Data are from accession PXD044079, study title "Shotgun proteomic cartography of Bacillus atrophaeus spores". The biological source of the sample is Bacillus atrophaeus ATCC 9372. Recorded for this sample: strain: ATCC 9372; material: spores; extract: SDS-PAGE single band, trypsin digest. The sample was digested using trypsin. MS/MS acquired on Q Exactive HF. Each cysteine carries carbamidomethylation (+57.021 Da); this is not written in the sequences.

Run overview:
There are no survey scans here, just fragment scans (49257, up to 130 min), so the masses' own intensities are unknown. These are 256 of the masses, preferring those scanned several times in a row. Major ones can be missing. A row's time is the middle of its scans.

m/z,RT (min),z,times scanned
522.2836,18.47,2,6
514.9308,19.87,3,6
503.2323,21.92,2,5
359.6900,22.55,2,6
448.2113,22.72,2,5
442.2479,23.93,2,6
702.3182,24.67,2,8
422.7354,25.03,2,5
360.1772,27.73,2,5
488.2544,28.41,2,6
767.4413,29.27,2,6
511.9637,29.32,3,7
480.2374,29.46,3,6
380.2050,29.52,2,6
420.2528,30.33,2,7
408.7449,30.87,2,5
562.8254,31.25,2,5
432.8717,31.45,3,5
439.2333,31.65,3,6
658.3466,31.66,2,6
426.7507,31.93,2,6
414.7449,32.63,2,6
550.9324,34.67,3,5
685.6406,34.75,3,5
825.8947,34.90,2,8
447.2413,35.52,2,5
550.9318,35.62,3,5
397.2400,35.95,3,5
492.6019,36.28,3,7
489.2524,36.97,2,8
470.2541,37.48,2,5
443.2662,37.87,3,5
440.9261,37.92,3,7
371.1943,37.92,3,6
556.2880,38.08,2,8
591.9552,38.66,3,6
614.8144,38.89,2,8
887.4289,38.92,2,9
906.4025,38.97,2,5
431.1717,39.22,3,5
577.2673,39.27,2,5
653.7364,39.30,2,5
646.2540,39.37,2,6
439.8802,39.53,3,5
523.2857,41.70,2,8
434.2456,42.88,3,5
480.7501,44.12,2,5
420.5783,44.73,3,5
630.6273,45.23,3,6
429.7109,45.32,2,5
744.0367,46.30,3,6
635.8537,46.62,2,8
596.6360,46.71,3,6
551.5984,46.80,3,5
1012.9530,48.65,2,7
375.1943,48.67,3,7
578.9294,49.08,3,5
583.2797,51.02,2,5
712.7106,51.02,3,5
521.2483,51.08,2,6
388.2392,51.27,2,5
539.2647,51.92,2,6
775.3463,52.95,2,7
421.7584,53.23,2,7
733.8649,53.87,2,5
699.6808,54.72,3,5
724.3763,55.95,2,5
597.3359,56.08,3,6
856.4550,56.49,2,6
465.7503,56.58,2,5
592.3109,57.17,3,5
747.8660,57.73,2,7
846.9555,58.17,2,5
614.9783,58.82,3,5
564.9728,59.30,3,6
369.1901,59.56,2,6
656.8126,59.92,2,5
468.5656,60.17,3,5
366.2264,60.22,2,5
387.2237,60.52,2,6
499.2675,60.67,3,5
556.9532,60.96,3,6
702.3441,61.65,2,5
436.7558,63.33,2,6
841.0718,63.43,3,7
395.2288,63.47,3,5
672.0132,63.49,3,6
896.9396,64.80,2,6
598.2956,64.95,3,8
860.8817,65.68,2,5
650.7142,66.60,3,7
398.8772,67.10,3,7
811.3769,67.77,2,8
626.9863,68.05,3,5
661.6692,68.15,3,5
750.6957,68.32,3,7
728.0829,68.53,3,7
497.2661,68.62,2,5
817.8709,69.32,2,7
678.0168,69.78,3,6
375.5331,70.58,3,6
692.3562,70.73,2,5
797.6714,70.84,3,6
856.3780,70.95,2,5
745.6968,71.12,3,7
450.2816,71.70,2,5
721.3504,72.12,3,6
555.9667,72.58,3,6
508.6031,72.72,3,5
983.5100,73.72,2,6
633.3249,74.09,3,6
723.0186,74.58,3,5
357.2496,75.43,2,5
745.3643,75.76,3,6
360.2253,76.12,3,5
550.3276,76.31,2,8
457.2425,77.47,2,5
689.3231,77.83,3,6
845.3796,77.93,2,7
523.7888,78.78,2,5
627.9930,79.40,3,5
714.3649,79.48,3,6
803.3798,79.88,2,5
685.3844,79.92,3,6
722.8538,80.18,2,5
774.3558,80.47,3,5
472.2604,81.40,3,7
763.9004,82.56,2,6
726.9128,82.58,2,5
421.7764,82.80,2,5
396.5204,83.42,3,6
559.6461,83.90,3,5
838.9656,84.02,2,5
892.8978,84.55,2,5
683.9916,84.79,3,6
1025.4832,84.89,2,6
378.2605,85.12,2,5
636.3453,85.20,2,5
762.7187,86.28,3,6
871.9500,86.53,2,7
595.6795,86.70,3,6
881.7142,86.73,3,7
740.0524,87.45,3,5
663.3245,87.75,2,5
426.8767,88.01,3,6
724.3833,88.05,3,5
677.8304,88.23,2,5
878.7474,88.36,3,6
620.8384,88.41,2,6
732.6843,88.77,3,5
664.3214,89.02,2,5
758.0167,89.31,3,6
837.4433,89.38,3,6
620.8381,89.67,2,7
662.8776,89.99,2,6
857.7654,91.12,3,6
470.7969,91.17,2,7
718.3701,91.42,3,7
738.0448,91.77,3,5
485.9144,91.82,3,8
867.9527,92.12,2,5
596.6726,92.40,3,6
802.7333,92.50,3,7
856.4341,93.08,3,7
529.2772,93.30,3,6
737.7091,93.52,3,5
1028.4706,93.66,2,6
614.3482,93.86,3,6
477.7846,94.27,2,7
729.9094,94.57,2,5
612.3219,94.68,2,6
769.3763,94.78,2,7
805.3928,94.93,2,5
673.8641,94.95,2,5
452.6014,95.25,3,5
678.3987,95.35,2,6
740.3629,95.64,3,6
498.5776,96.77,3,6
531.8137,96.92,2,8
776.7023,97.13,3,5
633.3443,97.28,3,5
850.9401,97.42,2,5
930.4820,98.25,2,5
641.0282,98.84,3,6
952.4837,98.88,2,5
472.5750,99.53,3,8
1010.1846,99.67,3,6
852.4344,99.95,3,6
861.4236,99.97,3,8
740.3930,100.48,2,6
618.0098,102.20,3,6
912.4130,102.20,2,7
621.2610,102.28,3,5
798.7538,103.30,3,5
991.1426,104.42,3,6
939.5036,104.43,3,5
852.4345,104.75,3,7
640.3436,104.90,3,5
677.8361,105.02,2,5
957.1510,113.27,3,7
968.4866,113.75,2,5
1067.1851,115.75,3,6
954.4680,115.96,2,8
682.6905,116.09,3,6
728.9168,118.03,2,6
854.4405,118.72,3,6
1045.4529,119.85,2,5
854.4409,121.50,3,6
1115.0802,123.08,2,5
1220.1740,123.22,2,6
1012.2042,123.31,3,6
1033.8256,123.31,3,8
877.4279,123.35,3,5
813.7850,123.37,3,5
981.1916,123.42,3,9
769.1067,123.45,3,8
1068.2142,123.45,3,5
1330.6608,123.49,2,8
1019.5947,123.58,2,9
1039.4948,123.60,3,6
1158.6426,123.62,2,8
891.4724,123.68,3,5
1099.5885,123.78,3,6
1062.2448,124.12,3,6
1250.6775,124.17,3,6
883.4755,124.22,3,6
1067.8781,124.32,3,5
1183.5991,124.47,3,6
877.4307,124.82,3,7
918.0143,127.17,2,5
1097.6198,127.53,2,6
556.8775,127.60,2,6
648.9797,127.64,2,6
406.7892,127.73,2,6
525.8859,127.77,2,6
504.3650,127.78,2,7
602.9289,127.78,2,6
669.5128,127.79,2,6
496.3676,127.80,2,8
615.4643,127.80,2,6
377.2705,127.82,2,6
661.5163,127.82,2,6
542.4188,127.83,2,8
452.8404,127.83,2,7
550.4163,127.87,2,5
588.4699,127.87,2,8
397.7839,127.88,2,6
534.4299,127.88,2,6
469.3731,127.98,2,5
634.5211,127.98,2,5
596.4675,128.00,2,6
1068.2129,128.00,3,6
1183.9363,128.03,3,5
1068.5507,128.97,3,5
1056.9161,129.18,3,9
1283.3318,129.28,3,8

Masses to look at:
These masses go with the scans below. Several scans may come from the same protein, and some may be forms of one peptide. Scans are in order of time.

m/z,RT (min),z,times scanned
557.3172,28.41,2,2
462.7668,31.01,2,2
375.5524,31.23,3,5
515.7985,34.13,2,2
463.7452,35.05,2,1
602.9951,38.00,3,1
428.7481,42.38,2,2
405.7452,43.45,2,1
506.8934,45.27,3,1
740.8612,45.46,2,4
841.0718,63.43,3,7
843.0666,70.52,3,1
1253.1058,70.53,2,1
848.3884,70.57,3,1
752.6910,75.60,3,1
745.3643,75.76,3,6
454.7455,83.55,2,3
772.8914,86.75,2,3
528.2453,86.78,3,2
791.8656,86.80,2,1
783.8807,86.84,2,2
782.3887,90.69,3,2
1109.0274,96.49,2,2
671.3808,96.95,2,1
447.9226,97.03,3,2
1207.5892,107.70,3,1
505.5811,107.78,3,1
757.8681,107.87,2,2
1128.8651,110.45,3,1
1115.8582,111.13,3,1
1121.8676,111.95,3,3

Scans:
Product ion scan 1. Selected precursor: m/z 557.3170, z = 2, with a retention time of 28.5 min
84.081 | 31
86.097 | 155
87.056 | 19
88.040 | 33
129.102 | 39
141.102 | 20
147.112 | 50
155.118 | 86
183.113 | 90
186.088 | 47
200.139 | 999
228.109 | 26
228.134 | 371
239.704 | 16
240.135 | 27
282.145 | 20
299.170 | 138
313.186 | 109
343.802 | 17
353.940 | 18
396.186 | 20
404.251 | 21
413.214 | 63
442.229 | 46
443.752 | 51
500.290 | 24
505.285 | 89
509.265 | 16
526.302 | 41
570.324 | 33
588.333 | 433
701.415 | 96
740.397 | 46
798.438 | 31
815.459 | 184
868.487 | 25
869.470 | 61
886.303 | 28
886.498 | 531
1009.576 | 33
Fragment annotation:
147.11,y1 +K
404.25,y3 +KE
588.33,y5 +PS
701.42,y6 +L
815.46,y7 +N
886.50,y8 +A
443.75,y8^2+
500.29,y9^2+ +I
228.13,b2 +NI
299.17,b3 +A
413.21,b4 +N
526.30,b5 +L
129.10,y1-H2O
570.32,y5-H2O
798.44,y7-NH3
868.49,y8-H2O
869.47,y8-NH3
282.15,b3-NH3
396.19,b4-NH3
509.27,b5-NH3
87.06,a1
200.14,a2
186.09,AN internal
313.19,PSK internal
442.23,PSKE internal
84.08,Imm-K-NH3
86.10,Imm-L/I
Proposed sequence: NIANLPSKEK (prob. 0.99)
Source protein: Oxalate decarboxylase (BATR1942_14555, A0ABN3ZFJ5)

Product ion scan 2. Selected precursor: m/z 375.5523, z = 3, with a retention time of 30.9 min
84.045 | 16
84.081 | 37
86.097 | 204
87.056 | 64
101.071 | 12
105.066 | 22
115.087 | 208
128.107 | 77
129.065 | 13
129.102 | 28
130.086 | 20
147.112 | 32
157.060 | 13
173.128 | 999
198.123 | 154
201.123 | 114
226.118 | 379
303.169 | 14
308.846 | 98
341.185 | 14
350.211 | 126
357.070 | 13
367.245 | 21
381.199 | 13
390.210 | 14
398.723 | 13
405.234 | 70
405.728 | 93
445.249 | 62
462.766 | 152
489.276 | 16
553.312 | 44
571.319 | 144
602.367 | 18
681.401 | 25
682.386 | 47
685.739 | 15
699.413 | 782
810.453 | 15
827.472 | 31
Fragment annotation:
147.11,y1 +K
489.28,y4 +RGE
602.37,y5 +I
699.41,y6 +P
350.21,y6^2+
827.47,y7 +Q
462.77,y8^2+ +P
308.85,y8^3+
201.12,b2 +SI
129.10,y1-H2O
130.09,y1-NH3
681.40,y6-H2O
682.39,y6-NH3
405.23,y7-H2O^2+
405.73,y7-NH3^2+
173.13,a2
198.12,PQ-CO internal
226.12,PQ internal
367.25,PIR internal
553.31,PIRGE internal
84.05,Imm-E-H2O
84.08,Imm-K-NH3
86.10,Imm-L/I
101.07,Imm-Q
Proposed sequence: SIPQPIRGEK (prob. 0.99)
Source protein: Oxalate decarboxylase (BATR1942_14555, A0ABN3ZFJ5)

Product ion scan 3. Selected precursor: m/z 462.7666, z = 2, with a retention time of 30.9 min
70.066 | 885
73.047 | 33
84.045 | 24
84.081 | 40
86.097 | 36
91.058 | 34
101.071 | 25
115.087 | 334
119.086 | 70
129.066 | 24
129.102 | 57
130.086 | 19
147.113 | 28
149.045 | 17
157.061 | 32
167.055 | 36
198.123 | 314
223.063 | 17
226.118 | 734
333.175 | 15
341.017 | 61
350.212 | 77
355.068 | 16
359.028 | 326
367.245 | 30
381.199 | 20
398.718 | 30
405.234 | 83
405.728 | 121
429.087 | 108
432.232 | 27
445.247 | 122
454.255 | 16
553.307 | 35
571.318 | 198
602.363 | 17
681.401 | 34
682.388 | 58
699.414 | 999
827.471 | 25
Against scan 2, this peptide measures about 200.12 Da lighter. The peaks in common include scan 2's y1, y5, y6, y6^2+ and y7.
Fragment annotation:
147.11,y1 +K
333.18,y3 +GE
602.36,y5 +IR
699.41,y6 +P
350.21,y6^2+
827.47,y7 +Q
226.12,b2 +PQ
129.10,y1-H2O
130.09,y1-NH3
681.40,y6-H2O
682.39,y6-NH3
405.23,y7-H2O^2+
405.73,y7-NH3^2+
381.20,b7-NH3^2+
198.12,a2
454.26,precursor-NH3^2+
367.25,PIR internal
553.31,PIRGE internal
70.07,Imm-P
84.05,Imm-E-H2O
84.08,Imm-K-NH3
86.10,Imm-L/I
101.07,Imm-Q
Proposed sequence: PQPIRGEK (prob. 0.99)
Source protein: Oxalate decarboxylase (BATR1942_14555, A0ABN3ZFJ5)

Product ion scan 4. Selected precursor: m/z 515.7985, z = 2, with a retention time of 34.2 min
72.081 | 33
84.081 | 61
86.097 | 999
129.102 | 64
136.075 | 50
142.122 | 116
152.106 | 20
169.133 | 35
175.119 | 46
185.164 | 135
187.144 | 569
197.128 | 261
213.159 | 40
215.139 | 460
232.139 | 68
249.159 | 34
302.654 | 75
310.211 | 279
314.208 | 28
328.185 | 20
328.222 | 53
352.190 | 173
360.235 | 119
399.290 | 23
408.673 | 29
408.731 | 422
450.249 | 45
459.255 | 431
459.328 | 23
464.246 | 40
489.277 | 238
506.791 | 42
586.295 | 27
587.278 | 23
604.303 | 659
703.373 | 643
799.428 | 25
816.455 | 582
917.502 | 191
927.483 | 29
Fragment annotation:
175.12,y1 +R
232.14,y2 +G
360.24,y3 +K
489.28,y4 +E
604.30,y5 +D
302.65,y5^2+
703.37,y6 +V
352.19,y6^2+
816.46,y7 +L
408.73,y7^2+
917.50,y8 +T
459.26,y8^2+
215.14,b2 +IT
328.22,b3 +L
586.30,y5-H2O
587.28,y5-NH3
799.43,y7-NH3
450.25,y8-H2O^2+
197.13,b2-H2O
310.21,b3-H2O
187.14,a2
506.79,precursor-H2O^2+
185.16,LV-CO internal
213.16,LV internal
314.21,TLV internal
328.19,LVD internal
72.08,Imm-V
84.08,Imm-K-NH3
86.10,Imm-L/I
Proposed sequence: ITLVDEKGR (prob. 0.99)
Source protein: Oxalate decarboxylase (BATR1942_14555, A0ABN3ZFJ5)

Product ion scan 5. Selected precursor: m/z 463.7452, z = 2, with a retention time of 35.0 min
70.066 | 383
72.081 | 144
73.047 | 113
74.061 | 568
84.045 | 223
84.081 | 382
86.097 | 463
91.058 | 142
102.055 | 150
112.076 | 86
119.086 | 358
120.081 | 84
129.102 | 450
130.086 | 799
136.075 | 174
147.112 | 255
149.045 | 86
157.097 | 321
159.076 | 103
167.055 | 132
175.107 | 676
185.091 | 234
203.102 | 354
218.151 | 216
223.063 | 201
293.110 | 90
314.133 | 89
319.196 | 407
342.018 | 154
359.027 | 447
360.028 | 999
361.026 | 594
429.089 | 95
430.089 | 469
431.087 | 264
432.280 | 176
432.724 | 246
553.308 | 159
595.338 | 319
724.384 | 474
Fragment annotation:
147.11,y1 +K
218.15,y2 +A
319.20,y3 +T
432.28,y4 +L
595.34,y5 +Y
724.38,y6 +E
203.10,b2 +TT
129.10,y1-H2O
130.09,y1-NH3
185.09,b2-H2O
314.13,b3-H2O
74.06,a1
175.11,a2
293.11,EY internal
84.05,Imm-E-H2O
84.08,Imm-K-NH3
86.10,Imm-L/I
102.06,Imm-E
136.08,Imm-Y
Proposed sequence: TTEYLTAK (prob. 0.99)
Source protein: Amidohydrolase amhX (BATR1942_20150, A0ABM5M4H0)

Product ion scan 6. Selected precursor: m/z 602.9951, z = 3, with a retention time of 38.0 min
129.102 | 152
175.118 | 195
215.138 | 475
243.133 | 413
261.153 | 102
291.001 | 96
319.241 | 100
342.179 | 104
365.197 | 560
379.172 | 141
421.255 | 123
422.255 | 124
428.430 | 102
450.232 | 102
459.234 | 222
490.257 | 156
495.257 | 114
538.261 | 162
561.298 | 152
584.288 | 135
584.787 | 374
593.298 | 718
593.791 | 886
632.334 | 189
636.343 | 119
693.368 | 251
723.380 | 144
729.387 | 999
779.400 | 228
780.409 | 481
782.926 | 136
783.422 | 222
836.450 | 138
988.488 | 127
Fragment annotation:
261.15,y2 +NK
490.26,y4 +TQ
561.30,y5 +A
632.33,y6 +A
729.39,y7 +P
365.20,y7^2+
782.93,y14^2+
243.13,b2 +IE
129.10,y1-H2O
215.14,a2
783.42,y14^2+ isotope
Proposed sequence: IELQKEHSLPAATQNK (prob. 0.90)
Source protein: Amidohydrolase amhX (BATR1942_20150, A0ABM5M4H0)

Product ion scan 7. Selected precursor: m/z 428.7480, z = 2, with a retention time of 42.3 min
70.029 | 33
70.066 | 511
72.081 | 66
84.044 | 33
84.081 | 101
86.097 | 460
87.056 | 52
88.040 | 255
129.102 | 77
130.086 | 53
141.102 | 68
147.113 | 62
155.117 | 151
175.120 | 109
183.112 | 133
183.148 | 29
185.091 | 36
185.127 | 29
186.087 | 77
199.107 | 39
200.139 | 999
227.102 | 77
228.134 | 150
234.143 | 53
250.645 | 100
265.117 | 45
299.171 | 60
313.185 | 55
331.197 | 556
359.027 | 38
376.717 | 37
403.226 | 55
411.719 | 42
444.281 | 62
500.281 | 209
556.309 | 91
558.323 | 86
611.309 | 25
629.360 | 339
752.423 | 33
Against scan 1, the neutral mass is about 257.14 Da lighter. The peaks in common include scan 1's b2, b3 and y1. Shifted by that mass: that scan's y5 to 331.20 (y3 here), y6 to 444.28 (y4 here), y7 to 558.32 (y5 here), y8 to 629.36 (y6 here).
Fragment annotation:
147.11,y1 +K
234.14,y2 +S
331.20,y3 +P
444.28,y4 +L
558.32,y5 +N
629.36,y6 +A
228.13,b2 +NI
299.17,b3 +A
129.10,y1-H2O
130.09,y1-NH3
313.19,y3-H2O
87.06,a1
200.14,a2
185.09,PS internal
185.13,IA internal
186.09,AN internal
70.07,Imm-P
84.08,Imm-K-NH3
86.10,Imm-L/I
Proposed sequence: NIANLPSK (prob. 0.99)
Source protein: Oxalate decarboxylase (BATR1942_14555, A0ABN3ZFJ5)

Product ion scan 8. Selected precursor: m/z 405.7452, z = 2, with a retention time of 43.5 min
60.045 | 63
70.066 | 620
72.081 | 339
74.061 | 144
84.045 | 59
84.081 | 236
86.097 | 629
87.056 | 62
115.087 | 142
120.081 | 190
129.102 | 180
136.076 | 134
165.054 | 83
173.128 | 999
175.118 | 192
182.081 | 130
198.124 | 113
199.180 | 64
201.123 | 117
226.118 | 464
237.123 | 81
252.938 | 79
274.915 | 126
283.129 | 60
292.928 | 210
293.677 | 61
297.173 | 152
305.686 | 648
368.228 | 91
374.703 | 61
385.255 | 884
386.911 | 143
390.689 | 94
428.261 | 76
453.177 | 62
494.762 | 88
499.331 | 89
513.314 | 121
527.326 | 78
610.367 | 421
Against scan 2, the neutral mass is about 314.16 Da lighter. Shared peaks include scan 2's b2. Shifted by that mass, divided by the ion's charge: scan 2's y4 to 175.12 (y1 here), y6 to 385.26 (y3 here), y7 to 513.31 (y4 here), y8^2+ to 305.69 (y5^2+ here).
Fragment annotation:
175.12,y1 +R
385.26,y3 +PI
513.31,y4 +Q
610.37,y5 +P
305.69,y5^2+
201.12,b2 +SI
368.23,y3-NH3
297.17,y5-NH3^2+
60.05,a1
173.13,a2
198.12,PQ-CO internal
226.12,PQ internal
70.07,Imm-P
84.05,Imm-Q-NH3
86.10,Imm-L/I
Proposed sequence: SIPQPIR (prob. 0.95)
Source protein: Oxalate decarboxylase (BATR1942_14555, A0ABN3ZFJ5)

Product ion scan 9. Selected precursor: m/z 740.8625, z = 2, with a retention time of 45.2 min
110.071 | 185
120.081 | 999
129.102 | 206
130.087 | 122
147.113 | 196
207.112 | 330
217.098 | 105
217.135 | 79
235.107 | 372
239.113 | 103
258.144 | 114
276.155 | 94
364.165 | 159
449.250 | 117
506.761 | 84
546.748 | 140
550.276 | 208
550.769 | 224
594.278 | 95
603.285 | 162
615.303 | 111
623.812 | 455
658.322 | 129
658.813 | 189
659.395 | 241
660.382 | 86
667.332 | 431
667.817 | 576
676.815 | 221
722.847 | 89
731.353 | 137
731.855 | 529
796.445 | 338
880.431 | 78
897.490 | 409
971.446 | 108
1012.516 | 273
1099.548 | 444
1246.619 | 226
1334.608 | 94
Fragment annotation:
147.11,y1 +K
276.16,y2 +E
796.45,y6
897.49,y7 +T
449.25,y7^2+
1012.52,y8 +D
506.76,y8^2+
1099.55,y9 +S
550.28,y9^2+
1246.62,y10 +F
623.81,y10^2+
667.33,y11^2+ +S
235.11,b2 +FS
546.75,b9^2+
603.29,b10^2+ +L
1334.61,b11 +E
667.82,b11^2+
129.10,y1-H2O
130.09,y1-NH3
258.14,y2-H2O
615.30,y10-NH3^2+
658.32,y11-H2O^2+
217.10,b2-H2O
364.17,b3-H2O
594.28,b10-H2O^2+
658.81,b11-H2O^2+
207.11,a2
731.86,precursor-H2O^2+
239.11,TH internal
110.07,Imm-H
120.08,Imm-F
Proposed sequence: FSFSDTHNRLEK (prob. 0.99)
Source protein: Oxalate decarboxylase (BATR1942_14555, A0ABN3ZFJ5)

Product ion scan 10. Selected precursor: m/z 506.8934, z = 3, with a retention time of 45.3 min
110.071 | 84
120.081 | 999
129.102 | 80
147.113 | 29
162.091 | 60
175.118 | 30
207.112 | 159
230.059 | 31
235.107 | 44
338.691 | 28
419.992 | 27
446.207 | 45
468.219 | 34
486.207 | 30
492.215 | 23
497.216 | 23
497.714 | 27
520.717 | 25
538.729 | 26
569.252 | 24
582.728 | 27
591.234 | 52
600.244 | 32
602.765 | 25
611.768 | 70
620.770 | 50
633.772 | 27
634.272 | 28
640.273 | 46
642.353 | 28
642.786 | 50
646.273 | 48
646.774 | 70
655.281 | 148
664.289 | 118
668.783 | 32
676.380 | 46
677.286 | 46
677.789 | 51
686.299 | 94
Fragment annotation:
147.11,y1 +K
468.22,y7^2+
569.25,y9^2+ +SD
642.79,y10^2+ +F
686.30,y11^2+ +S
235.11,b2 +FS
129.10,y1-H2O
633.77,y10-H2O^2+
634.27,y10-NH3^2+
677.29,y11-H2O^2+
207.11,a2
110.07,Imm-H
120.08,Imm-F
677.79,y11-H2O^2+ isotope
Proposed sequence: FSFSDTHNRLEK + a calcium ion in place of two protons (+37.947 Da) (site open) (prob. 0.40)
Source protein: Oxalate decarboxylase (BATR1942_14555, A0ABN3ZFJ5), if the peptide is right

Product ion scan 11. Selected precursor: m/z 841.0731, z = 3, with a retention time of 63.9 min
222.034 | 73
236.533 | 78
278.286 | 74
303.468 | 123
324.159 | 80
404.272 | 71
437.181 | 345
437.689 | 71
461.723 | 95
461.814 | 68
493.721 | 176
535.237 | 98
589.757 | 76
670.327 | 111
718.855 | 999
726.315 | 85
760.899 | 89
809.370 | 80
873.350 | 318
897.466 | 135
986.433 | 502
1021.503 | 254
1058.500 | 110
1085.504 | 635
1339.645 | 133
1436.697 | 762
Fragment annotation:
1339.65,y12
670.33,y12^2+
1436.70,y13 +P
718.86,y13^2+
726.32,b6
873.35,b7 +M(ox)
437.18,b7^2+
986.43,b8 +L
493.72,b8^2+
1085.50,b9 +V
1021.50,b9-CH4SO
Proposed sequence: DRQNPDM(ox)LVPPETDHGTVENLK (prob. 0.90)
Source protein: Oxalate decarboxylase (BATR1942_14555, A0ABN3ZFJ5)

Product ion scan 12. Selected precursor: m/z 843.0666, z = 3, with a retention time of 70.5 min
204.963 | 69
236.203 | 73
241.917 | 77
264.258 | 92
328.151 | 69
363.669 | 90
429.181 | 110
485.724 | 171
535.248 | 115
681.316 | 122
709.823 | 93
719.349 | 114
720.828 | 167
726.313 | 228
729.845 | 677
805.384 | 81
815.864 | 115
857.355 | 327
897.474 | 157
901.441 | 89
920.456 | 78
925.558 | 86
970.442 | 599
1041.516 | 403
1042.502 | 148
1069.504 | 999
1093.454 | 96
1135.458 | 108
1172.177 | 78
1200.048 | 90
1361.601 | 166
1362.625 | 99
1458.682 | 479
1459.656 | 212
Fragment annotation:
897.47,y8
681.32,y12^2+
1458.68,y13 +P
729.85,y13^2+
901.44,y16^2+ +MLV
726.31,b6
363.67,b6^2+
857.36,b7 +M
429.18,b7^2+
970.44,b8 +L
485.72,b8^2+
1069.50,b9 +V
535.25,b9^2+
815.86,b14^2+
720.83,y13-H2O^2+
1041.52,a9
Proposed sequence: DRQNPDMLVPPETDHGTVENLK and a sodium ion in place of a proton (+21.982 Da), position not fixed by the fragments (prob. 0.40)
Source protein: Oxalate decarboxylase (BATR1942_14555, A0ABN3ZFJ5), if the peptide is right

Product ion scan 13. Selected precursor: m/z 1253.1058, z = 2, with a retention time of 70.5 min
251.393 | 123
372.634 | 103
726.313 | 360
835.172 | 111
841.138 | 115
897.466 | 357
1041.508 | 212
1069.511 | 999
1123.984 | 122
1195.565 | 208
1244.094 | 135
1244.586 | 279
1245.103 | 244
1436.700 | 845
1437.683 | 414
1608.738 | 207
Relative to scan 11, this peptide measures about 16.00 Da lighter. The peaks in common include that scan's b6 and y13. Shifted by that mass: scan 11's b9 to 1069.51.
Fragment annotation:
897.47,y8
1436.70,y13
726.31,b6
1069.51,b9 +MLV
1608.74,b14
1041.51,a9
1244.09,precursor-H2O^2+
1244.59,precursor-NH3^2+
Proposed sequence: DRQNPDMLVPPETDHGTVENLK (prob. 0.60)
Source protein: Oxalate decarboxylase (BATR1942_14555, A0ABN3ZFJ5), if the peptide is right

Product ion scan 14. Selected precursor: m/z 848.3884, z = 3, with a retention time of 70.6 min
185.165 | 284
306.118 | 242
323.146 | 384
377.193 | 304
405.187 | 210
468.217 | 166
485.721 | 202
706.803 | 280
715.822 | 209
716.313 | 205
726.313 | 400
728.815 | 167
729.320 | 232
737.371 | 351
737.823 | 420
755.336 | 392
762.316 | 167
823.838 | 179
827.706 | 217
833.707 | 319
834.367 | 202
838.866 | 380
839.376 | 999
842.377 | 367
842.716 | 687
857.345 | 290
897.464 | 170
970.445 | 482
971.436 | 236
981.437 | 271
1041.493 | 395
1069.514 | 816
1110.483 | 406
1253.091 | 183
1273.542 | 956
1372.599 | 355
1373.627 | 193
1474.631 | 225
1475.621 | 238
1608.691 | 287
Fragment annotation:
897.46,y8
1474.63,y13
737.82,y13^2+
726.31,b6
857.35,b7 +M
970.45,b8 +L
485.72,b8^2+
1069.51,b9 +V
715.82,b12^2+ +PPE(k)
823.84,b14^2+ +TD
728.82,y13-H2O^2+
729.32,y13-NH3^2+
706.80,b12-H2O^2+
842.38,precursor-H2O^3+
842.72,precursor-NH3^3+
Proposed sequence: DRQNPDMLVPPETDHGTVENLK, carrying a potassium ion in place of a proton (+37.956 Da) at an undetermined site (prob. 0.40)
Source protein: Oxalate decarboxylase (BATR1942_14555, A0ABN3ZFJ5), if the peptide is right

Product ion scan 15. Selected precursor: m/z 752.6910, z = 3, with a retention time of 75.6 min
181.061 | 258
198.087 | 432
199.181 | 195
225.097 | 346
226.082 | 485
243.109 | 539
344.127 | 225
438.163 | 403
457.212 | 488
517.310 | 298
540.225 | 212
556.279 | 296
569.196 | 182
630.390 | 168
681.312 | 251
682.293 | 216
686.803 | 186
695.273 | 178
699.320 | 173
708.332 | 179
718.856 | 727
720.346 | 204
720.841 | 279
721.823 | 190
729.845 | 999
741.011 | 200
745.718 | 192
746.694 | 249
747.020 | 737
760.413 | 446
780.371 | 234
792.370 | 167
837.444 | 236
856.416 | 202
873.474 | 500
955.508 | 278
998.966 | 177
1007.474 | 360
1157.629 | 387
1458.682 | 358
Fragment annotation:
760.41,y7
681.31,y12^2+
1458.68,y13 +P
729.85,y13^2+
1007.47,y18^2+
243.11,b2 +QN
699.32,b6
720.84,y13-H2O^2+
998.97,y18-NH3^2+
225.10,b2-H2O
226.08,b2-NH3
438.16,b4-NH3
569.20,b5-NH3
682.29,b6-NH3
780.37,b7-H2O
746.69,precursor-H2O^3+
747.02,precursor-NH3^3+
344.13,PDM internal
457.21,PDML internal
556.28,PDMLV internal
Proposed sequence: QNPDMLVPPETDHGTVENLK and a sodium ion in place of a proton (+21.982 Da), position not fixed by the fragments (prob. 0.40)
Source protein: Oxalate decarboxylase (BATR1942_14555, A0ABN3ZFJ5), if the peptide is right

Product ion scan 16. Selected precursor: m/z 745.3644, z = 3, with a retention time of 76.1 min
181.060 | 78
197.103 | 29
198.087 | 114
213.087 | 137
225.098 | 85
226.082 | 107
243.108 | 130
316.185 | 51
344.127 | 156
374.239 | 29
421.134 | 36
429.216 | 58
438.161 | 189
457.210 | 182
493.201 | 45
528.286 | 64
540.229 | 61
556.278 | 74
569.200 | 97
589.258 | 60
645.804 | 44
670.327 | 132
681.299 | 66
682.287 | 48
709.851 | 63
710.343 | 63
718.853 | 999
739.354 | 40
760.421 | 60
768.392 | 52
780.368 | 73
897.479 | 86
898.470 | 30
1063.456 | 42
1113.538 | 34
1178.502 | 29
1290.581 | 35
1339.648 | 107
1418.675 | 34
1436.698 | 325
Relative to scan 11, this peptide measures about 287.13 Da lighter. Shared peaks include scan 11's y12, y12^2+, y13 and y13^2+.
Fragment annotation:
374.24,y3 +NLK
760.42,y7
897.48,y8 +H
1339.65,y12
670.33,y12^2+
1436.70,y13 +P
718.85,y13^2+
768.39,y14^2+ +V
243.11,b2 +QN
709.85,y13-H2O^2+
710.34,y13-NH3^2+
225.10,b2-H2O
226.08,b2-NH3
438.16,b4-NH3
569.20,b5-NH3
681.30,b6-H2O
682.29,b6-NH3
780.37,b7-H2O
739.35,precursor-H2O^3+
213.09,PD internal
344.13,PDM internal
457.21,PDML internal
540.23,PPETD internal
556.28,PDMLV internal
Proposed sequence: QNPDMLVPPETDHGTVENLK (prob. 0.90)
Source protein: Oxalate decarboxylase (BATR1942_14555, A0ABN3ZFJ5)

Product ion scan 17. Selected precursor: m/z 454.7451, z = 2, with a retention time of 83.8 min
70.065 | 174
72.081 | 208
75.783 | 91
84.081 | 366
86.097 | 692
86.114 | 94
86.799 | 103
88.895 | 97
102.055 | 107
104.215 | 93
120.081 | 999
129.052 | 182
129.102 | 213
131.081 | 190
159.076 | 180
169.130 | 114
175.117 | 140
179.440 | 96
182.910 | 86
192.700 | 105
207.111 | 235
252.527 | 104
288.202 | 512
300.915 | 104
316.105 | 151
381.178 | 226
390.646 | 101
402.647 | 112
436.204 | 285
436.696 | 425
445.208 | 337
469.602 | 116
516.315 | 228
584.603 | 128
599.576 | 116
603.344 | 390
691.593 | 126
Fragment annotation:
175.12,y1 +R
288.20,y2 +L
516.32,y4 +LD
603.34,y5 +S
159.08,b2 +AS
131.08,a2
86.10,Imm-L/I
120.08,Imm-F
Proposed sequence: ASFSLDLR (prob. 0.99)
Source protein: Amidohydrolase amhX (BATR1942_20150, A0ABM5M4H0)

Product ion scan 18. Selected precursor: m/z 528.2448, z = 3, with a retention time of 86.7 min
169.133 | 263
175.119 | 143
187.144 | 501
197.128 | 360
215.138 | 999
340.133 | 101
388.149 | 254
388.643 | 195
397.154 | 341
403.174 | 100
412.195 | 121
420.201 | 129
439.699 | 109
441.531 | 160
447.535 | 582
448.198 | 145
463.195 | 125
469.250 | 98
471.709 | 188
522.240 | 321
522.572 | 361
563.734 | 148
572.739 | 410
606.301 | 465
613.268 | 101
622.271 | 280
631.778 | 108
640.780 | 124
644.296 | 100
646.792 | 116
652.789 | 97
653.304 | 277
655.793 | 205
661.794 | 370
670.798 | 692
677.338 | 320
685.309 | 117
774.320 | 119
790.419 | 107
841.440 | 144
Fragment annotation:
175.12,y1 +R
420.20,y3 +NM
606.30,y5 +SV
677.34,y6 +A
790.42,y7 +I
572.74,y10^2+ +SD(ca)N
622.27,y11^2+ +V
670.80,y12^2+ +P
447.54,y12^3+
403.17,y3-NH3
563.73,y10-H2O^2+
613.27,y11-H2O^2+
661.79,y12-H2O^2+
215.14,a2
522.24,precursor-H2O^3+
522.57,precursor-NH3^3+
169.13,PV-CO internal
197.13,PV internal
Proposed sequence: ELPVSDNIASVNMR with a calcium ion in place of two protons (+37.947 Da) (unlocalised) (prob. 0.90)
Source protein: Oxalate decarboxylase (BATR1942_14555, A0ABN3ZFJ5)

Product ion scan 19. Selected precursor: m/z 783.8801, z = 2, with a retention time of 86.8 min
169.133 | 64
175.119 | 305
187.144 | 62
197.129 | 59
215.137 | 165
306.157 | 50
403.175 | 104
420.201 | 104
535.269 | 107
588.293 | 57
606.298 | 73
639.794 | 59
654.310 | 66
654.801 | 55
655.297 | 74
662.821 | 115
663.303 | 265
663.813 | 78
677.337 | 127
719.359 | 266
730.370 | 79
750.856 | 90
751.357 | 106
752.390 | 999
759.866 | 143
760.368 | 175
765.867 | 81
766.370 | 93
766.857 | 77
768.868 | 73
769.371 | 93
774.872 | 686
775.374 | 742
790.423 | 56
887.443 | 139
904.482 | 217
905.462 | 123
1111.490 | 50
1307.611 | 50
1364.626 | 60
Against scan 18, the neutral mass is about 15.97 Da lighter. Recurring here: that scan's y1, y3, y5, y6 and y7. Moved by the same mass, divided by the ion's charge: scan 18's y12^2+ to 662.82.
Fragment annotation:
175.12,y1 +R
306.16,y2 +M
420.20,y3 +N
606.30,y5 +SV
677.34,y6 +A
790.42,y7 +I
904.48,y8 +N
662.82,y12^2+
719.36,y13^2+ +L
663.30,b6
403.18,y3-NH3
588.29,y5-H2O
887.44,y8-NH3
1111.49,y10-NH3
1307.61,y12-NH3
654.31,y12-NH3^2+
215.14,a2
774.87,precursor-H2O^2+
775.37,precursor-NH3^2+
169.13,PV-CO internal
197.13,PV internal
Proposed sequence: ELPVSDNIASVNMR and a sodium ion in place of a proton (+21.982 Da), position not fixed by the fragments (prob. 0.90)
Source protein: Oxalate decarboxylase (BATR1942_14555, A0ABN3ZFJ5)

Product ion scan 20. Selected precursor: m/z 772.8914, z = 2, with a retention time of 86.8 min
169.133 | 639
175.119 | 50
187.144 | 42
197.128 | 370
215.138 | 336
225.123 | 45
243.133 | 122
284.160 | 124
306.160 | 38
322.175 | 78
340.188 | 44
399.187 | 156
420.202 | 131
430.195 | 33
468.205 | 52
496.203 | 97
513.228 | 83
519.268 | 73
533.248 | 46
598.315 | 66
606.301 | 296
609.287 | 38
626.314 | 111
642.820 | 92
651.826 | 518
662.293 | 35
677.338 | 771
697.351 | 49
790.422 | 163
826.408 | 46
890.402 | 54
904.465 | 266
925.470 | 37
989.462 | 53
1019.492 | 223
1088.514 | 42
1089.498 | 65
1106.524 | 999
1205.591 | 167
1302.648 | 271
Against scan 19, the neutral mass is about 21.98 Da lighter. Shared peaks include scan 19's y1, y2, y3, y5, y6, y7 and y8. Moved by the same mass, divided by the ion's charge: that scan's y12^2+ to 651.83.
Fragment annotation:
175.12,y1 +R
306.16,y2 +M
420.20,y3 +N
519.27,y4 +V
606.30,y5 +S
677.34,y6 +A
790.42,y7 +I
904.47,y8 +N
1019.49,y9 +D
1106.52,y10 +S
1205.59,y11 +V
1302.65,y12 +P
651.83,y12^2+
243.13,b2 +EL
340.19,b3 +P
1088.51,y10-H2O
1089.50,y10-NH3
642.82,y12-H2O^2+
225.12,b2-H2O
322.18,b3-H2O
215.14,a2
169.13,PV-CO internal
197.13,PV internal
284.16,PVS internal
399.19,PVSD internal
430.20,SDNI internal
513.23,PVSDN internal
626.31,PVSDNI internal
Proposed sequence: ELPVSDNIASVNMR (prob. 0.99)
Source protein: Oxalate decarboxylase (BATR1942_14555, A0ABN3ZFJ5)

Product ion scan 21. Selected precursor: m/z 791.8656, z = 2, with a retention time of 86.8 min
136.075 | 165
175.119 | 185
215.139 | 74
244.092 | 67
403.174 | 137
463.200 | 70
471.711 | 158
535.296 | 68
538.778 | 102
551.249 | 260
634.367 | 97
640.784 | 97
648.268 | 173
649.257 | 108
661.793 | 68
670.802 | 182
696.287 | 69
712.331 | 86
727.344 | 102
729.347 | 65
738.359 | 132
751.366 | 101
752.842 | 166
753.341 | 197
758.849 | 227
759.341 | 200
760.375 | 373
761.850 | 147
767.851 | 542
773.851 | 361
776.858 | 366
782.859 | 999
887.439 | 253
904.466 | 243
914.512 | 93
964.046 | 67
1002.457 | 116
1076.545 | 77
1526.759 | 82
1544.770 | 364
Fragment annotation:
175.12,y1 +R
904.47,y8
670.80,y12^2+
727.34,y13^2+ +L
403.17,y3-NH3
887.44,y8-NH3
661.79,y12-H2O^2+
215.14,a2
782.86,precursor-H2O^2+
Proposed sequence: ELPVSDNIASVNMR plus a calcium ion in place of two protons (+37.947 Da), site not determined (prob. 0.40)
Source protein: Oxalate decarboxylase (BATR1942_14555, A0ABN3ZFJ5), if the peptide is right

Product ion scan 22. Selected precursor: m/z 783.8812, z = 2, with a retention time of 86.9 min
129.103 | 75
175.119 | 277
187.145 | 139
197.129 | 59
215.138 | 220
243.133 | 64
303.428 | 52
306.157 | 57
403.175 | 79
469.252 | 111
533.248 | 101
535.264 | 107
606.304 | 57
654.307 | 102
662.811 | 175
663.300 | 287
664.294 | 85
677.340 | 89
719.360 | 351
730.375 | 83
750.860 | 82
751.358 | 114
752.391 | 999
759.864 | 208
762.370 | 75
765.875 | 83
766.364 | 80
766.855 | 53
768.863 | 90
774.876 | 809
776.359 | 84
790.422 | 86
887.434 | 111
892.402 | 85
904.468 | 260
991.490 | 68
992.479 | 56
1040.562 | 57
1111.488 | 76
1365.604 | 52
Same precursor as scan 19 and at about the same time. The peaks in common include that scan's y1, y2, y5, y6, y7, y8, y12^2+ and y13^2+.
Fragment annotation:
175.12,y1 +R
306.16,y2 +M
606.30,y5 +SVN
677.34,y6 +A
790.42,y7 +I
904.47,y8 +N
662.81,y12^2+
719.36,y13^2+ +L
243.13,b2 +EL
663.30,b6
403.18,y3-NH3
887.43,y8-NH3
1111.49,y10-NH3
654.31,y12-NH3^2+
215.14,a2
774.88,precursor-H2O^2+
197.13,PV internal
Proposed sequence: ELPVSDNIASVNMR with a sodium ion in place of a proton (+21.982 Da) (unlocalised) (prob. 0.90)
Source protein: Oxalate decarboxylase (BATR1942_14555, A0ABN3ZFJ5)

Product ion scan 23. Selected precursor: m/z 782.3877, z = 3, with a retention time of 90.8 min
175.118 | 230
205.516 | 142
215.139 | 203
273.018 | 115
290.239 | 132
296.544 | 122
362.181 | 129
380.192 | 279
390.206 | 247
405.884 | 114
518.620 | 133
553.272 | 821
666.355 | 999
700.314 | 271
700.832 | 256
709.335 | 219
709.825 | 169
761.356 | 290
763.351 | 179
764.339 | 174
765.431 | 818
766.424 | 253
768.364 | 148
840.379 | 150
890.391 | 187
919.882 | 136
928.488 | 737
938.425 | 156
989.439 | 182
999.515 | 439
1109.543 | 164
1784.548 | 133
Fragment annotation:
175.12,y1 +R
390.21,y4 +GSA
553.27,y5 +Y
666.36,y6 +I
765.43,y7 +V
928.49,y8 +Y
999.52,y9 +A
380.19,b3 +ELH
709.34,b11^2+
362.18,b3-H2O
215.14,a2
Proposed sequence: ELHWHKEAEWAYVIYGSAR (prob. 0.90)
Source protein: Oxalate decarboxylase (BATR1942_14555, A0ABN3ZFJ5)

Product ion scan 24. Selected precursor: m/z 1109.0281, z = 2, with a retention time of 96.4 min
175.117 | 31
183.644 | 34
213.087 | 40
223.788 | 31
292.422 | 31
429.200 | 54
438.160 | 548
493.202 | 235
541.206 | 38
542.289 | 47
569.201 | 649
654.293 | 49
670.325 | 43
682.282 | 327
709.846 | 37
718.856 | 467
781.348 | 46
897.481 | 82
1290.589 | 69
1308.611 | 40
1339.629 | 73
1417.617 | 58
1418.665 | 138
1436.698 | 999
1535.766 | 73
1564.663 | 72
Relative to scan 16, the neutral mass is about 17.03 Da lighter. The peaks in common include that scan's y8, y12, y12^2+, y13 and y13^2+.
Fragment annotation:
897.48,y8
1339.63,y12
670.33,y12^2+
1436.70,y13 +P
718.86,y13^2+
1535.77,y14 +V
438.16,b4
569.20,b5 +M
682.28,b6 +L
781.35,b7 +V
709.85,y13-H2O^2+
541.21,a5
654.29,a6
213.09,PD internal
Proposed sequence: (pyro)-QNPDMLVPPETDHGTVENLK (prob. 0.90)
Source protein: Oxalate decarboxylase (BATR1942_14555, A0ABN3ZFJ5)

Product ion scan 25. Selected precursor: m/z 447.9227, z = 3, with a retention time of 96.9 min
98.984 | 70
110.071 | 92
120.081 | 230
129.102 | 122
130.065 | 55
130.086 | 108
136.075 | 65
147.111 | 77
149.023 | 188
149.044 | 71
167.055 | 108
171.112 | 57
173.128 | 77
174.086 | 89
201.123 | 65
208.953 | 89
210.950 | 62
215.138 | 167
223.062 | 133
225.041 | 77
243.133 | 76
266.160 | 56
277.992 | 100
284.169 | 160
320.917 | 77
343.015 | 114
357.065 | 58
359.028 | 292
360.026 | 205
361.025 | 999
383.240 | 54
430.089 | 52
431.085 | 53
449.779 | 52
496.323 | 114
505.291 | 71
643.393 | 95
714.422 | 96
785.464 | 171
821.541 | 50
Fragment annotation:
147.11,y1 +K
284.17,y2 +H
383.24,y3 +V
496.32,y4 +L
643.39,y5 +F
714.42,y6 +A
785.46,y7 +A
449.78,y8^2+ +I
129.10,y1-H2O
130.09,y1-NH3
266.16,y2-H2O
505.29,y9-H2O^2+
174.09,a2
110.07,Imm-H
120.08,Imm-F
Proposed sequence: NSIEIAAFLVHK (prob. 0.99)
Source protein: Amidohydrolase amhX (BATR1942_20150, A0ABM5M4H0)

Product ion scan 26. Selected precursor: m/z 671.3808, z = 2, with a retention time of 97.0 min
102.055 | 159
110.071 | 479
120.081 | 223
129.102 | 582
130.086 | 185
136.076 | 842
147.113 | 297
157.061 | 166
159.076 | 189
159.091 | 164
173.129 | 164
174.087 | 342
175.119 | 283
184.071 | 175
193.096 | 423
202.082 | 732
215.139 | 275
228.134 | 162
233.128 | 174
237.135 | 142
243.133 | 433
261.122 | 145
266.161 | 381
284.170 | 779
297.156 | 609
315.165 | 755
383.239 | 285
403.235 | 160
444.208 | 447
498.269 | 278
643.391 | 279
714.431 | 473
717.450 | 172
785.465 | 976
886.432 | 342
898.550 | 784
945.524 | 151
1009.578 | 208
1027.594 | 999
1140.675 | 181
Same neutral mass as scan 25, in a different charge state and at about the same time. The peaks in common include scan 25's y1, y2, y3, y5, y6 and y7.
Fragment annotation:
147.11,y1 +K
284.17,y2 +H
383.24,y3 +V
643.39,y5 +FL
714.43,y6 +A
785.47,y7 +A
898.55,y8 +I
1027.59,y9 +E
1140.68,y10 +I
202.08,b2 +NS
315.17,b3 +I
444.21,b4 +E
129.10,y1-H2O
130.09,y1-NH3
266.16,y2-H2O
1009.58,y9-H2O
184.07,b2-H2O
297.16,b3-H2O
174.09,a2
215.14,IE-CO internal
237.14,VH internal
243.13,IE internal
403.24,IAAF internal
102.06,Imm-E
110.07,Imm-H
120.08,Imm-F
Proposed sequence: NSIEIAAFLVHK (prob. 0.99)
Source protein: Amidohydrolase amhX (BATR1942_20150, A0ABM5M4H0)

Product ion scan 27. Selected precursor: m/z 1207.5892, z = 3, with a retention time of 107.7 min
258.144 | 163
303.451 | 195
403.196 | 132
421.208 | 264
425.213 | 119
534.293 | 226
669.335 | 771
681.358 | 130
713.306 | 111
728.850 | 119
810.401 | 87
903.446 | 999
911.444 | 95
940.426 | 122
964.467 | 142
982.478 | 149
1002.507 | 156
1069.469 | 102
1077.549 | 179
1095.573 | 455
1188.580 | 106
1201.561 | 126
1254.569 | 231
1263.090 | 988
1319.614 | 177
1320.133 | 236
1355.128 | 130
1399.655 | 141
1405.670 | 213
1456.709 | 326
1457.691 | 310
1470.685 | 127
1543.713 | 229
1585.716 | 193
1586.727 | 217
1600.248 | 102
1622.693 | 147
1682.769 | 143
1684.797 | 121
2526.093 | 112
Fragment annotation:
425.21,y3 +SYR
669.34,y5 +PF
903.45,y7 +PH
1002.51,y8 +V
1188.58,y10 +GE
1399.66,y12 +PN
1456.71,y13 +G
728.85,y13^2+
1585.72,y14 +E
1684.80,y15 +V
964.47,y17^2+ +DQ
1263.09,y23^2+
1319.61,y24^2+ +L
1355.13,y25^2+ +A
1405.67,y26^2+ +T
1543.71,y28^2+ +FE
1600.25,y29^2+ +I
258.14,b2 +EK
421.21,b3 +Y
534.29,b4 +I
681.36,b5 +F
810.40,b6 +E
911.44,b7 +T
982.48,b8 +A
1095.57,b9 +L
1254.57,y23-NH3^2+
403.20,b3-H2O
1077.55,b9-H2O
1201.56,precursor-NH3^3+
1586.73,y14 isotope
Proposed sequence: EKYIFETALPGSLENDQVEGPNGEVPHPFSYR selected as M+1 (prob. 0.99)
Source protein: Oxalate decarboxylase (BATR1942_14555, A0ABN3ZFJ5)

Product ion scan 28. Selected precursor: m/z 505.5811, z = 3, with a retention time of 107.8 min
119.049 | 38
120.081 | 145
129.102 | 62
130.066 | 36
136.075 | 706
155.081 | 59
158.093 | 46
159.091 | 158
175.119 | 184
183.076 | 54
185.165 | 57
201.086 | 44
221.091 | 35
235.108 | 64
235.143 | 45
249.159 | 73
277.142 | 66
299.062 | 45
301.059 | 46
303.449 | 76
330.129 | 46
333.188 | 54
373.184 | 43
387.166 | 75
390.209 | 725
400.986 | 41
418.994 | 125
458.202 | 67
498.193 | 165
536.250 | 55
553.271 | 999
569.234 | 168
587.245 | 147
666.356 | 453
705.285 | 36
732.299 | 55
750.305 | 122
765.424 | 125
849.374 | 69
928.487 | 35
Compared with scan 23, the neutral mass is about 830.42 Da lighter. Shared peaks include that scan's y1, y4, y5, y6, y7 and y8.
Fragment annotation:
175.12,y1 +R
333.19,y3 +SA
390.21,y4 +G
553.27,y5 +Y
277.14,y5^2+
666.36,y6 +I
765.42,y7 +V
928.49,y8 +Y
201.09,b2 +EA
330.13,b3 +E
587.25,b5 +WA
750.31,b6 +Y
849.37,b7 +V
158.09,y1-NH3
373.18,y4-NH3
536.25,y5-NH3
183.08,b2-H2O
498.19,b4-H2O
569.23,b5-H2O
732.30,b6-H2O
221.09,YG internal
235.11,AY internal
387.17,AEW internal
458.20,AEWA internal
136.08,Imm-Y
159.09,Imm-W
Proposed sequence: EAEWAYVIYGSAR (prob. 0.99)
Source protein: Oxalate decarboxylase (BATR1942_14555, A0ABN3ZFJ5)

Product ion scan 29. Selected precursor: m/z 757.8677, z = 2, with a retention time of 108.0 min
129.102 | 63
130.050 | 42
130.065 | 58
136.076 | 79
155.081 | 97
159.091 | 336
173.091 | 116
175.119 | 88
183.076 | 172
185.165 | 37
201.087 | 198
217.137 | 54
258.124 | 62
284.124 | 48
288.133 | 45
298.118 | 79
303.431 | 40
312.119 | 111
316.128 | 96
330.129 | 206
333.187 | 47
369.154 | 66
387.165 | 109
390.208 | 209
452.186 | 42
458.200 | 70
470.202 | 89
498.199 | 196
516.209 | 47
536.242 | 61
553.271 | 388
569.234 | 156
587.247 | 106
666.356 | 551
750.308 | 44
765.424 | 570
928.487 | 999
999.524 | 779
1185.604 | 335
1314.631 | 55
The same neutral mass as scan 28, in a different charge state and at about the same time. Shared peaks include scan 28's b6, y1, y3, y4, y5, y6, y7 and y8.
Fragment annotation:
175.12,y1 +R
333.19,y3 +SA
390.21,y4 +G
553.27,y5 +Y
666.36,y6 +I
765.42,y7 +V
928.49,y8 +Y
999.52,y9 +A
1185.60,y10 +W
201.09,b2 +EA
330.13,b3 +E
516.21,b4 +W
587.25,b5 +A
750.31,b6 +Y
536.24,y5-NH3
183.08,b2-H2O
312.12,b3-H2O
498.20,b4-H2O
569.23,b5-H2O
173.09,a2
258.12,WA internal
288.13,EW-CO internal
298.12,EW-H2O internal
316.13,EW internal
369.15,AEW-H2O internal
387.17,AEW internal
458.20,AEWA internal
136.08,Imm-Y
159.09,Imm-W
Proposed sequence: EAEWAYVIYGSAR (prob. 0.99)
Source protein: Oxalate decarboxylase (BATR1942_14555, A0ABN3ZFJ5)

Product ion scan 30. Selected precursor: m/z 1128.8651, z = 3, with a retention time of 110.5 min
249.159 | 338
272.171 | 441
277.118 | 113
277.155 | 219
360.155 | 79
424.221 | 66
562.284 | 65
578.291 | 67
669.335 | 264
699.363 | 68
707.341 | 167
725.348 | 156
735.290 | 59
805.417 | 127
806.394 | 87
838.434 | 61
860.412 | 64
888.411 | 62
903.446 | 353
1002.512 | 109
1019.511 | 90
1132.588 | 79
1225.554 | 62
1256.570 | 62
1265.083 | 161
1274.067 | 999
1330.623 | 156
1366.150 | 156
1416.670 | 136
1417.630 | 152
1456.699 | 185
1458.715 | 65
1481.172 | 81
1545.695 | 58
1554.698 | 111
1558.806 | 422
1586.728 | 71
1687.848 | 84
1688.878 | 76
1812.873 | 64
Fragment annotation:
669.34,y5
806.39,y6 +H
903.45,y7 +P
1002.51,y8 +V
1456.70,y13
1812.87,y16 +QVE
1225.55,y22^2+
1274.07,y23^2+ +P
1330.62,y24^2+ +L
1366.15,y25^2+ +A
1416.67,y26^2+ +T
1481.17,y27^2+ +E
1554.70,y28^2+ +F
277.16,b2 +YI
424.22,b3 +F
725.35,b6 +ETA
838.43,b7 +L
1265.08,y23-H2O^2+
1545.70,y28-H2O^2+
707.34,b6-H2O
249.16,a2
277.12,FE internal
Proposed sequence: YIFETALPGSLENDQVEGPNGEVPHPFSYR and a sodium ion in place of a proton (+21.982 Da), position not fixed by the fragments (prob. 0.40)
Source protein: Oxalate decarboxylase (BATR1942_14555, A0ABN3ZFJ5), if the peptide is right

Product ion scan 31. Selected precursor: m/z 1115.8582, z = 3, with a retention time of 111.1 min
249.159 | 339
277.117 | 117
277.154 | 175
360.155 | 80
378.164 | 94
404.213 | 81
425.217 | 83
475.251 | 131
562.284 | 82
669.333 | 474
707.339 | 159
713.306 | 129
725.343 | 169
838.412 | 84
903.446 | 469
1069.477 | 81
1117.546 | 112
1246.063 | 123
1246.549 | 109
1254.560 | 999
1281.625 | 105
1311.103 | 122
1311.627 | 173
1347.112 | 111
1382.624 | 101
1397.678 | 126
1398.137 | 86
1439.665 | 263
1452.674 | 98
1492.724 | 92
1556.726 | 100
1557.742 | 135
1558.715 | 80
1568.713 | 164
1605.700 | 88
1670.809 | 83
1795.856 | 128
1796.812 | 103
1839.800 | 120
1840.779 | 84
Fragment annotation:
425.22,y3 +SYR
669.33,y5 +PF
903.45,y7 +PH
1382.62,y12
1439.67,y13 +G
1568.71,y14 +E
1795.86,y16 +QV
1254.56,y23^2+
1311.10,y24^2+ +L
277.15,b2 +YI
725.34,b6
1246.06,y23-NH3^2+
707.34,b6-H2O
1452.67,b27-NH3^2+
249.16,a2
277.12,FE internal
360.16,FET-H2O internal
378.16,FET internal
Proposed sequence: YIFETALPGSLENDQVEGPN(-nh3)GEVPHPFSYR (prob. 0.35)
Source protein: Oxalate decarboxylase (BATR1942_14555, A0ABN3ZFJ5), if the peptide is right

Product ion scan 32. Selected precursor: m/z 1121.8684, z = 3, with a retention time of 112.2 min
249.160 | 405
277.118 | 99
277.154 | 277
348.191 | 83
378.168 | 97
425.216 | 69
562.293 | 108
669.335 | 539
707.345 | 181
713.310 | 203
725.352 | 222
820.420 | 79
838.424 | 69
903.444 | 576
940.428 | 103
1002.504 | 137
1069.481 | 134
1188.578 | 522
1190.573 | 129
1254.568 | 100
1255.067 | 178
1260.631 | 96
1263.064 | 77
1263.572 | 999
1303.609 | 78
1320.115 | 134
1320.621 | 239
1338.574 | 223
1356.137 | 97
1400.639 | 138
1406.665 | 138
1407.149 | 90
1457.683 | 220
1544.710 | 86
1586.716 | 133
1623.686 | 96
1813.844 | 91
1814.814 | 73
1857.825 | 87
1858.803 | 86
Fragment annotation:
425.22,y3 +SYR
669.34,y5 +PF
903.44,y7 +PH
1002.50,y8 +V
1188.58,y10 +GE
1303.61,y11 +N(deam)
1400.64,y12 +P
1457.68,y13 +G
1586.72,y14 +E
1813.84,y16 +QV
1263.57,y23^2+
1320.12,y24^2+ +L
277.15,b2 +YI
725.35,b6
838.42,b7 +L
1254.57,y23-H2O^2+
1255.07,y23-NH3^2+
707.35,b6-H2O
820.42,b7-H2O
249.16,a2
277.12,FE internal
378.17,FET internal
1320.62,y24^2+ isotope
Proposed sequence: YIFETALPGSLENDQVEGPN(deam)GEVPHPFSYR (prob. 0.90)
Source protein: Oxalate decarboxylase (BATR1942_14555, A0ABN3ZFJ5)

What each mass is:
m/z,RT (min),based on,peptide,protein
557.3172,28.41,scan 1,NIANLPSKEK,Oxalate decarboxylase (A0ABN3ZFJ5)
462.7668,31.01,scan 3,PQPIRGEK,Oxalate decarboxylase (A0ABN3ZFJ5)
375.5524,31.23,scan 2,SIPQPIRGEK,Oxalate decarboxylase (A0ABN3ZFJ5)
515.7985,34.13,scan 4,ITLVDEKGR,Oxalate decarboxylase (A0ABN3ZFJ5)
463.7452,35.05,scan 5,TTEYLTAK,Amidohydrolase amhX (A0ABM5M4H0)
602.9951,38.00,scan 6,IELQKEHSLPAATQNK,Amidohydrolase amhX (A0ABM5M4H0)
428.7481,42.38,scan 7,NIANLPSK,Oxalate decarboxylase (A0ABN3ZFJ5)
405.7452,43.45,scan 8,SIPQPIR,Oxalate decarboxylase (A0ABN3ZFJ5)
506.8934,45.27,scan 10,"FSFSDTHNRLEK, carrying a calcium ion in place of two protons (+37.947 Da) at an undetermined site (only a guess)","Oxalate decarboxylase (A0ABN3ZFJ5), if the peptide is right"
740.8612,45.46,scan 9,FSFSDTHNRLEK,Oxalate decarboxylase (A0ABN3ZFJ5)
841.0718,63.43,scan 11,DRQNPDM(ox)LVPPETDHGTVENLK,Oxalate decarboxylase (A0ABN3ZFJ5)
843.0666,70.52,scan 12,DRQNPDMLVPPETDHGTVENLK with a sodium ion in place of a proton (+21.982 Da); the site is not settled (only a guess),"Oxalate decarboxylase (A0ABN3ZFJ5), if the peptide is right"
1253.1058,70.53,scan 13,DRQNPDMLVPPETDHGTVENLK (uncertain),"Oxalate decarboxylase (A0ABN3ZFJ5), if the peptide is right"
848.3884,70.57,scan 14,DRQNPDMLVPPETDHGTVENLK with a potassium ion in place of a proton (+37.956 Da) (unlocalised) (only a guess),"Oxalate decarboxylase (A0ABN3ZFJ5), if the peptide is right"
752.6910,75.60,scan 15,QNPDMLVPPETDHGTVENLK with a sodium ion in place of a proton (+21.982 Da); the site is not settled (only a guess),"Oxalate decarboxylase (A0ABN3ZFJ5), if the peptide is right"
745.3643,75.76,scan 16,QNPDMLVPPETDHGTVENLK,Oxalate decarboxylase (A0ABN3ZFJ5)
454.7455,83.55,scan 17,ASFSLDLR,Amidohydrolase amhX (A0ABM5M4H0)
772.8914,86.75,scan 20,ELPVSDNIASVNMR,Oxalate decarboxylase (A0ABN3ZFJ5)
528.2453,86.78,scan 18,"ELPVSDNIASVNMR and a calcium ion in place of two protons (+37.947 Da), position not fixed by the fragments",Oxalate decarboxylase (A0ABN3ZFJ5)
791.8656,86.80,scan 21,ELPVSDNIASVNMR with a calcium ion in place of two protons (+37.947 Da); the site is not settled (only a guess),"Oxalate decarboxylase (A0ABN3ZFJ5), if the peptide is right"
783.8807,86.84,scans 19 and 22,"ELPVSDNIASVNMR and a sodium ion in place of a proton (+21.982 Da), position not fixed by the fragments",Oxalate decarboxylase (A0ABN3ZFJ5)
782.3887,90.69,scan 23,ELHWHKEAEWAYVIYGSAR,Oxalate decarboxylase (A0ABN3ZFJ5)
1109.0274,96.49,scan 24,(pyro)-QNPDMLVPPETDHGTVENLK,Oxalate decarboxylase (A0ABN3ZFJ5)
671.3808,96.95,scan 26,NSIEIAAFLVHK,Amidohydrolase amhX (A0ABM5M4H0)
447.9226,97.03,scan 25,NSIEIAAFLVHK,Amidohydrolase amhX (A0ABM5M4H0)
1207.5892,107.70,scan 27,EKYIFETALPGSLENDQVEGPNGEVPHPFSYR selected as M+1,Oxalate decarboxylase (A0ABN3ZFJ5)
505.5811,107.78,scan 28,EAEWAYVIYGSAR,Oxalate decarboxylase (A0ABN3ZFJ5)
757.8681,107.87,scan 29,EAEWAYVIYGSAR,Oxalate decarboxylase (A0ABN3ZFJ5)
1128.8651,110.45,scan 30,"YIFETALPGSLENDQVEGPNGEVPHPFSYR, carrying a sodium ion in place of a proton (+21.982 Da) at an undetermined site (only a guess)","Oxalate decarboxylase (A0ABN3ZFJ5), if the peptide is right"
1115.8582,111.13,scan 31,YIFETALPGSLENDQVEGPN(-nh3)GEVPHPFSYR (only a guess),"Oxalate decarboxylase (A0ABN3ZFJ5), if the peptide is right"
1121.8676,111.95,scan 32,YIFETALPGSLENDQVEGPN(deam)GEVPHPFSYR,Oxalate decarboxylase (A0ABN3ZFJ5)

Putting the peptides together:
- Scans 1, 2, 3, 4, 7, 8, 9, 11, 16, 18, 19, 20, 22, 23, 24, 27, 28, 29 and 32: 14 peptides of Oxalate decarboxylase (BATR1942_14555, A0ABN3ZFJ5). These scans cover residues 6-15, 28-61, 72-85, 93-120 and 190-229 of its 385 residues. Scans 10, 12, 13, 14, 15, 21, 30 and 31 may belong here too.
- Scans 5, 6, 17, 25 and 26: 4 peptides of Amidohydrolase amhX (BATR1942_20150, A0ABM5M4H0). These scans cover residues 32-39, 192-203, 236-243 and 272-287 of its 384 residues.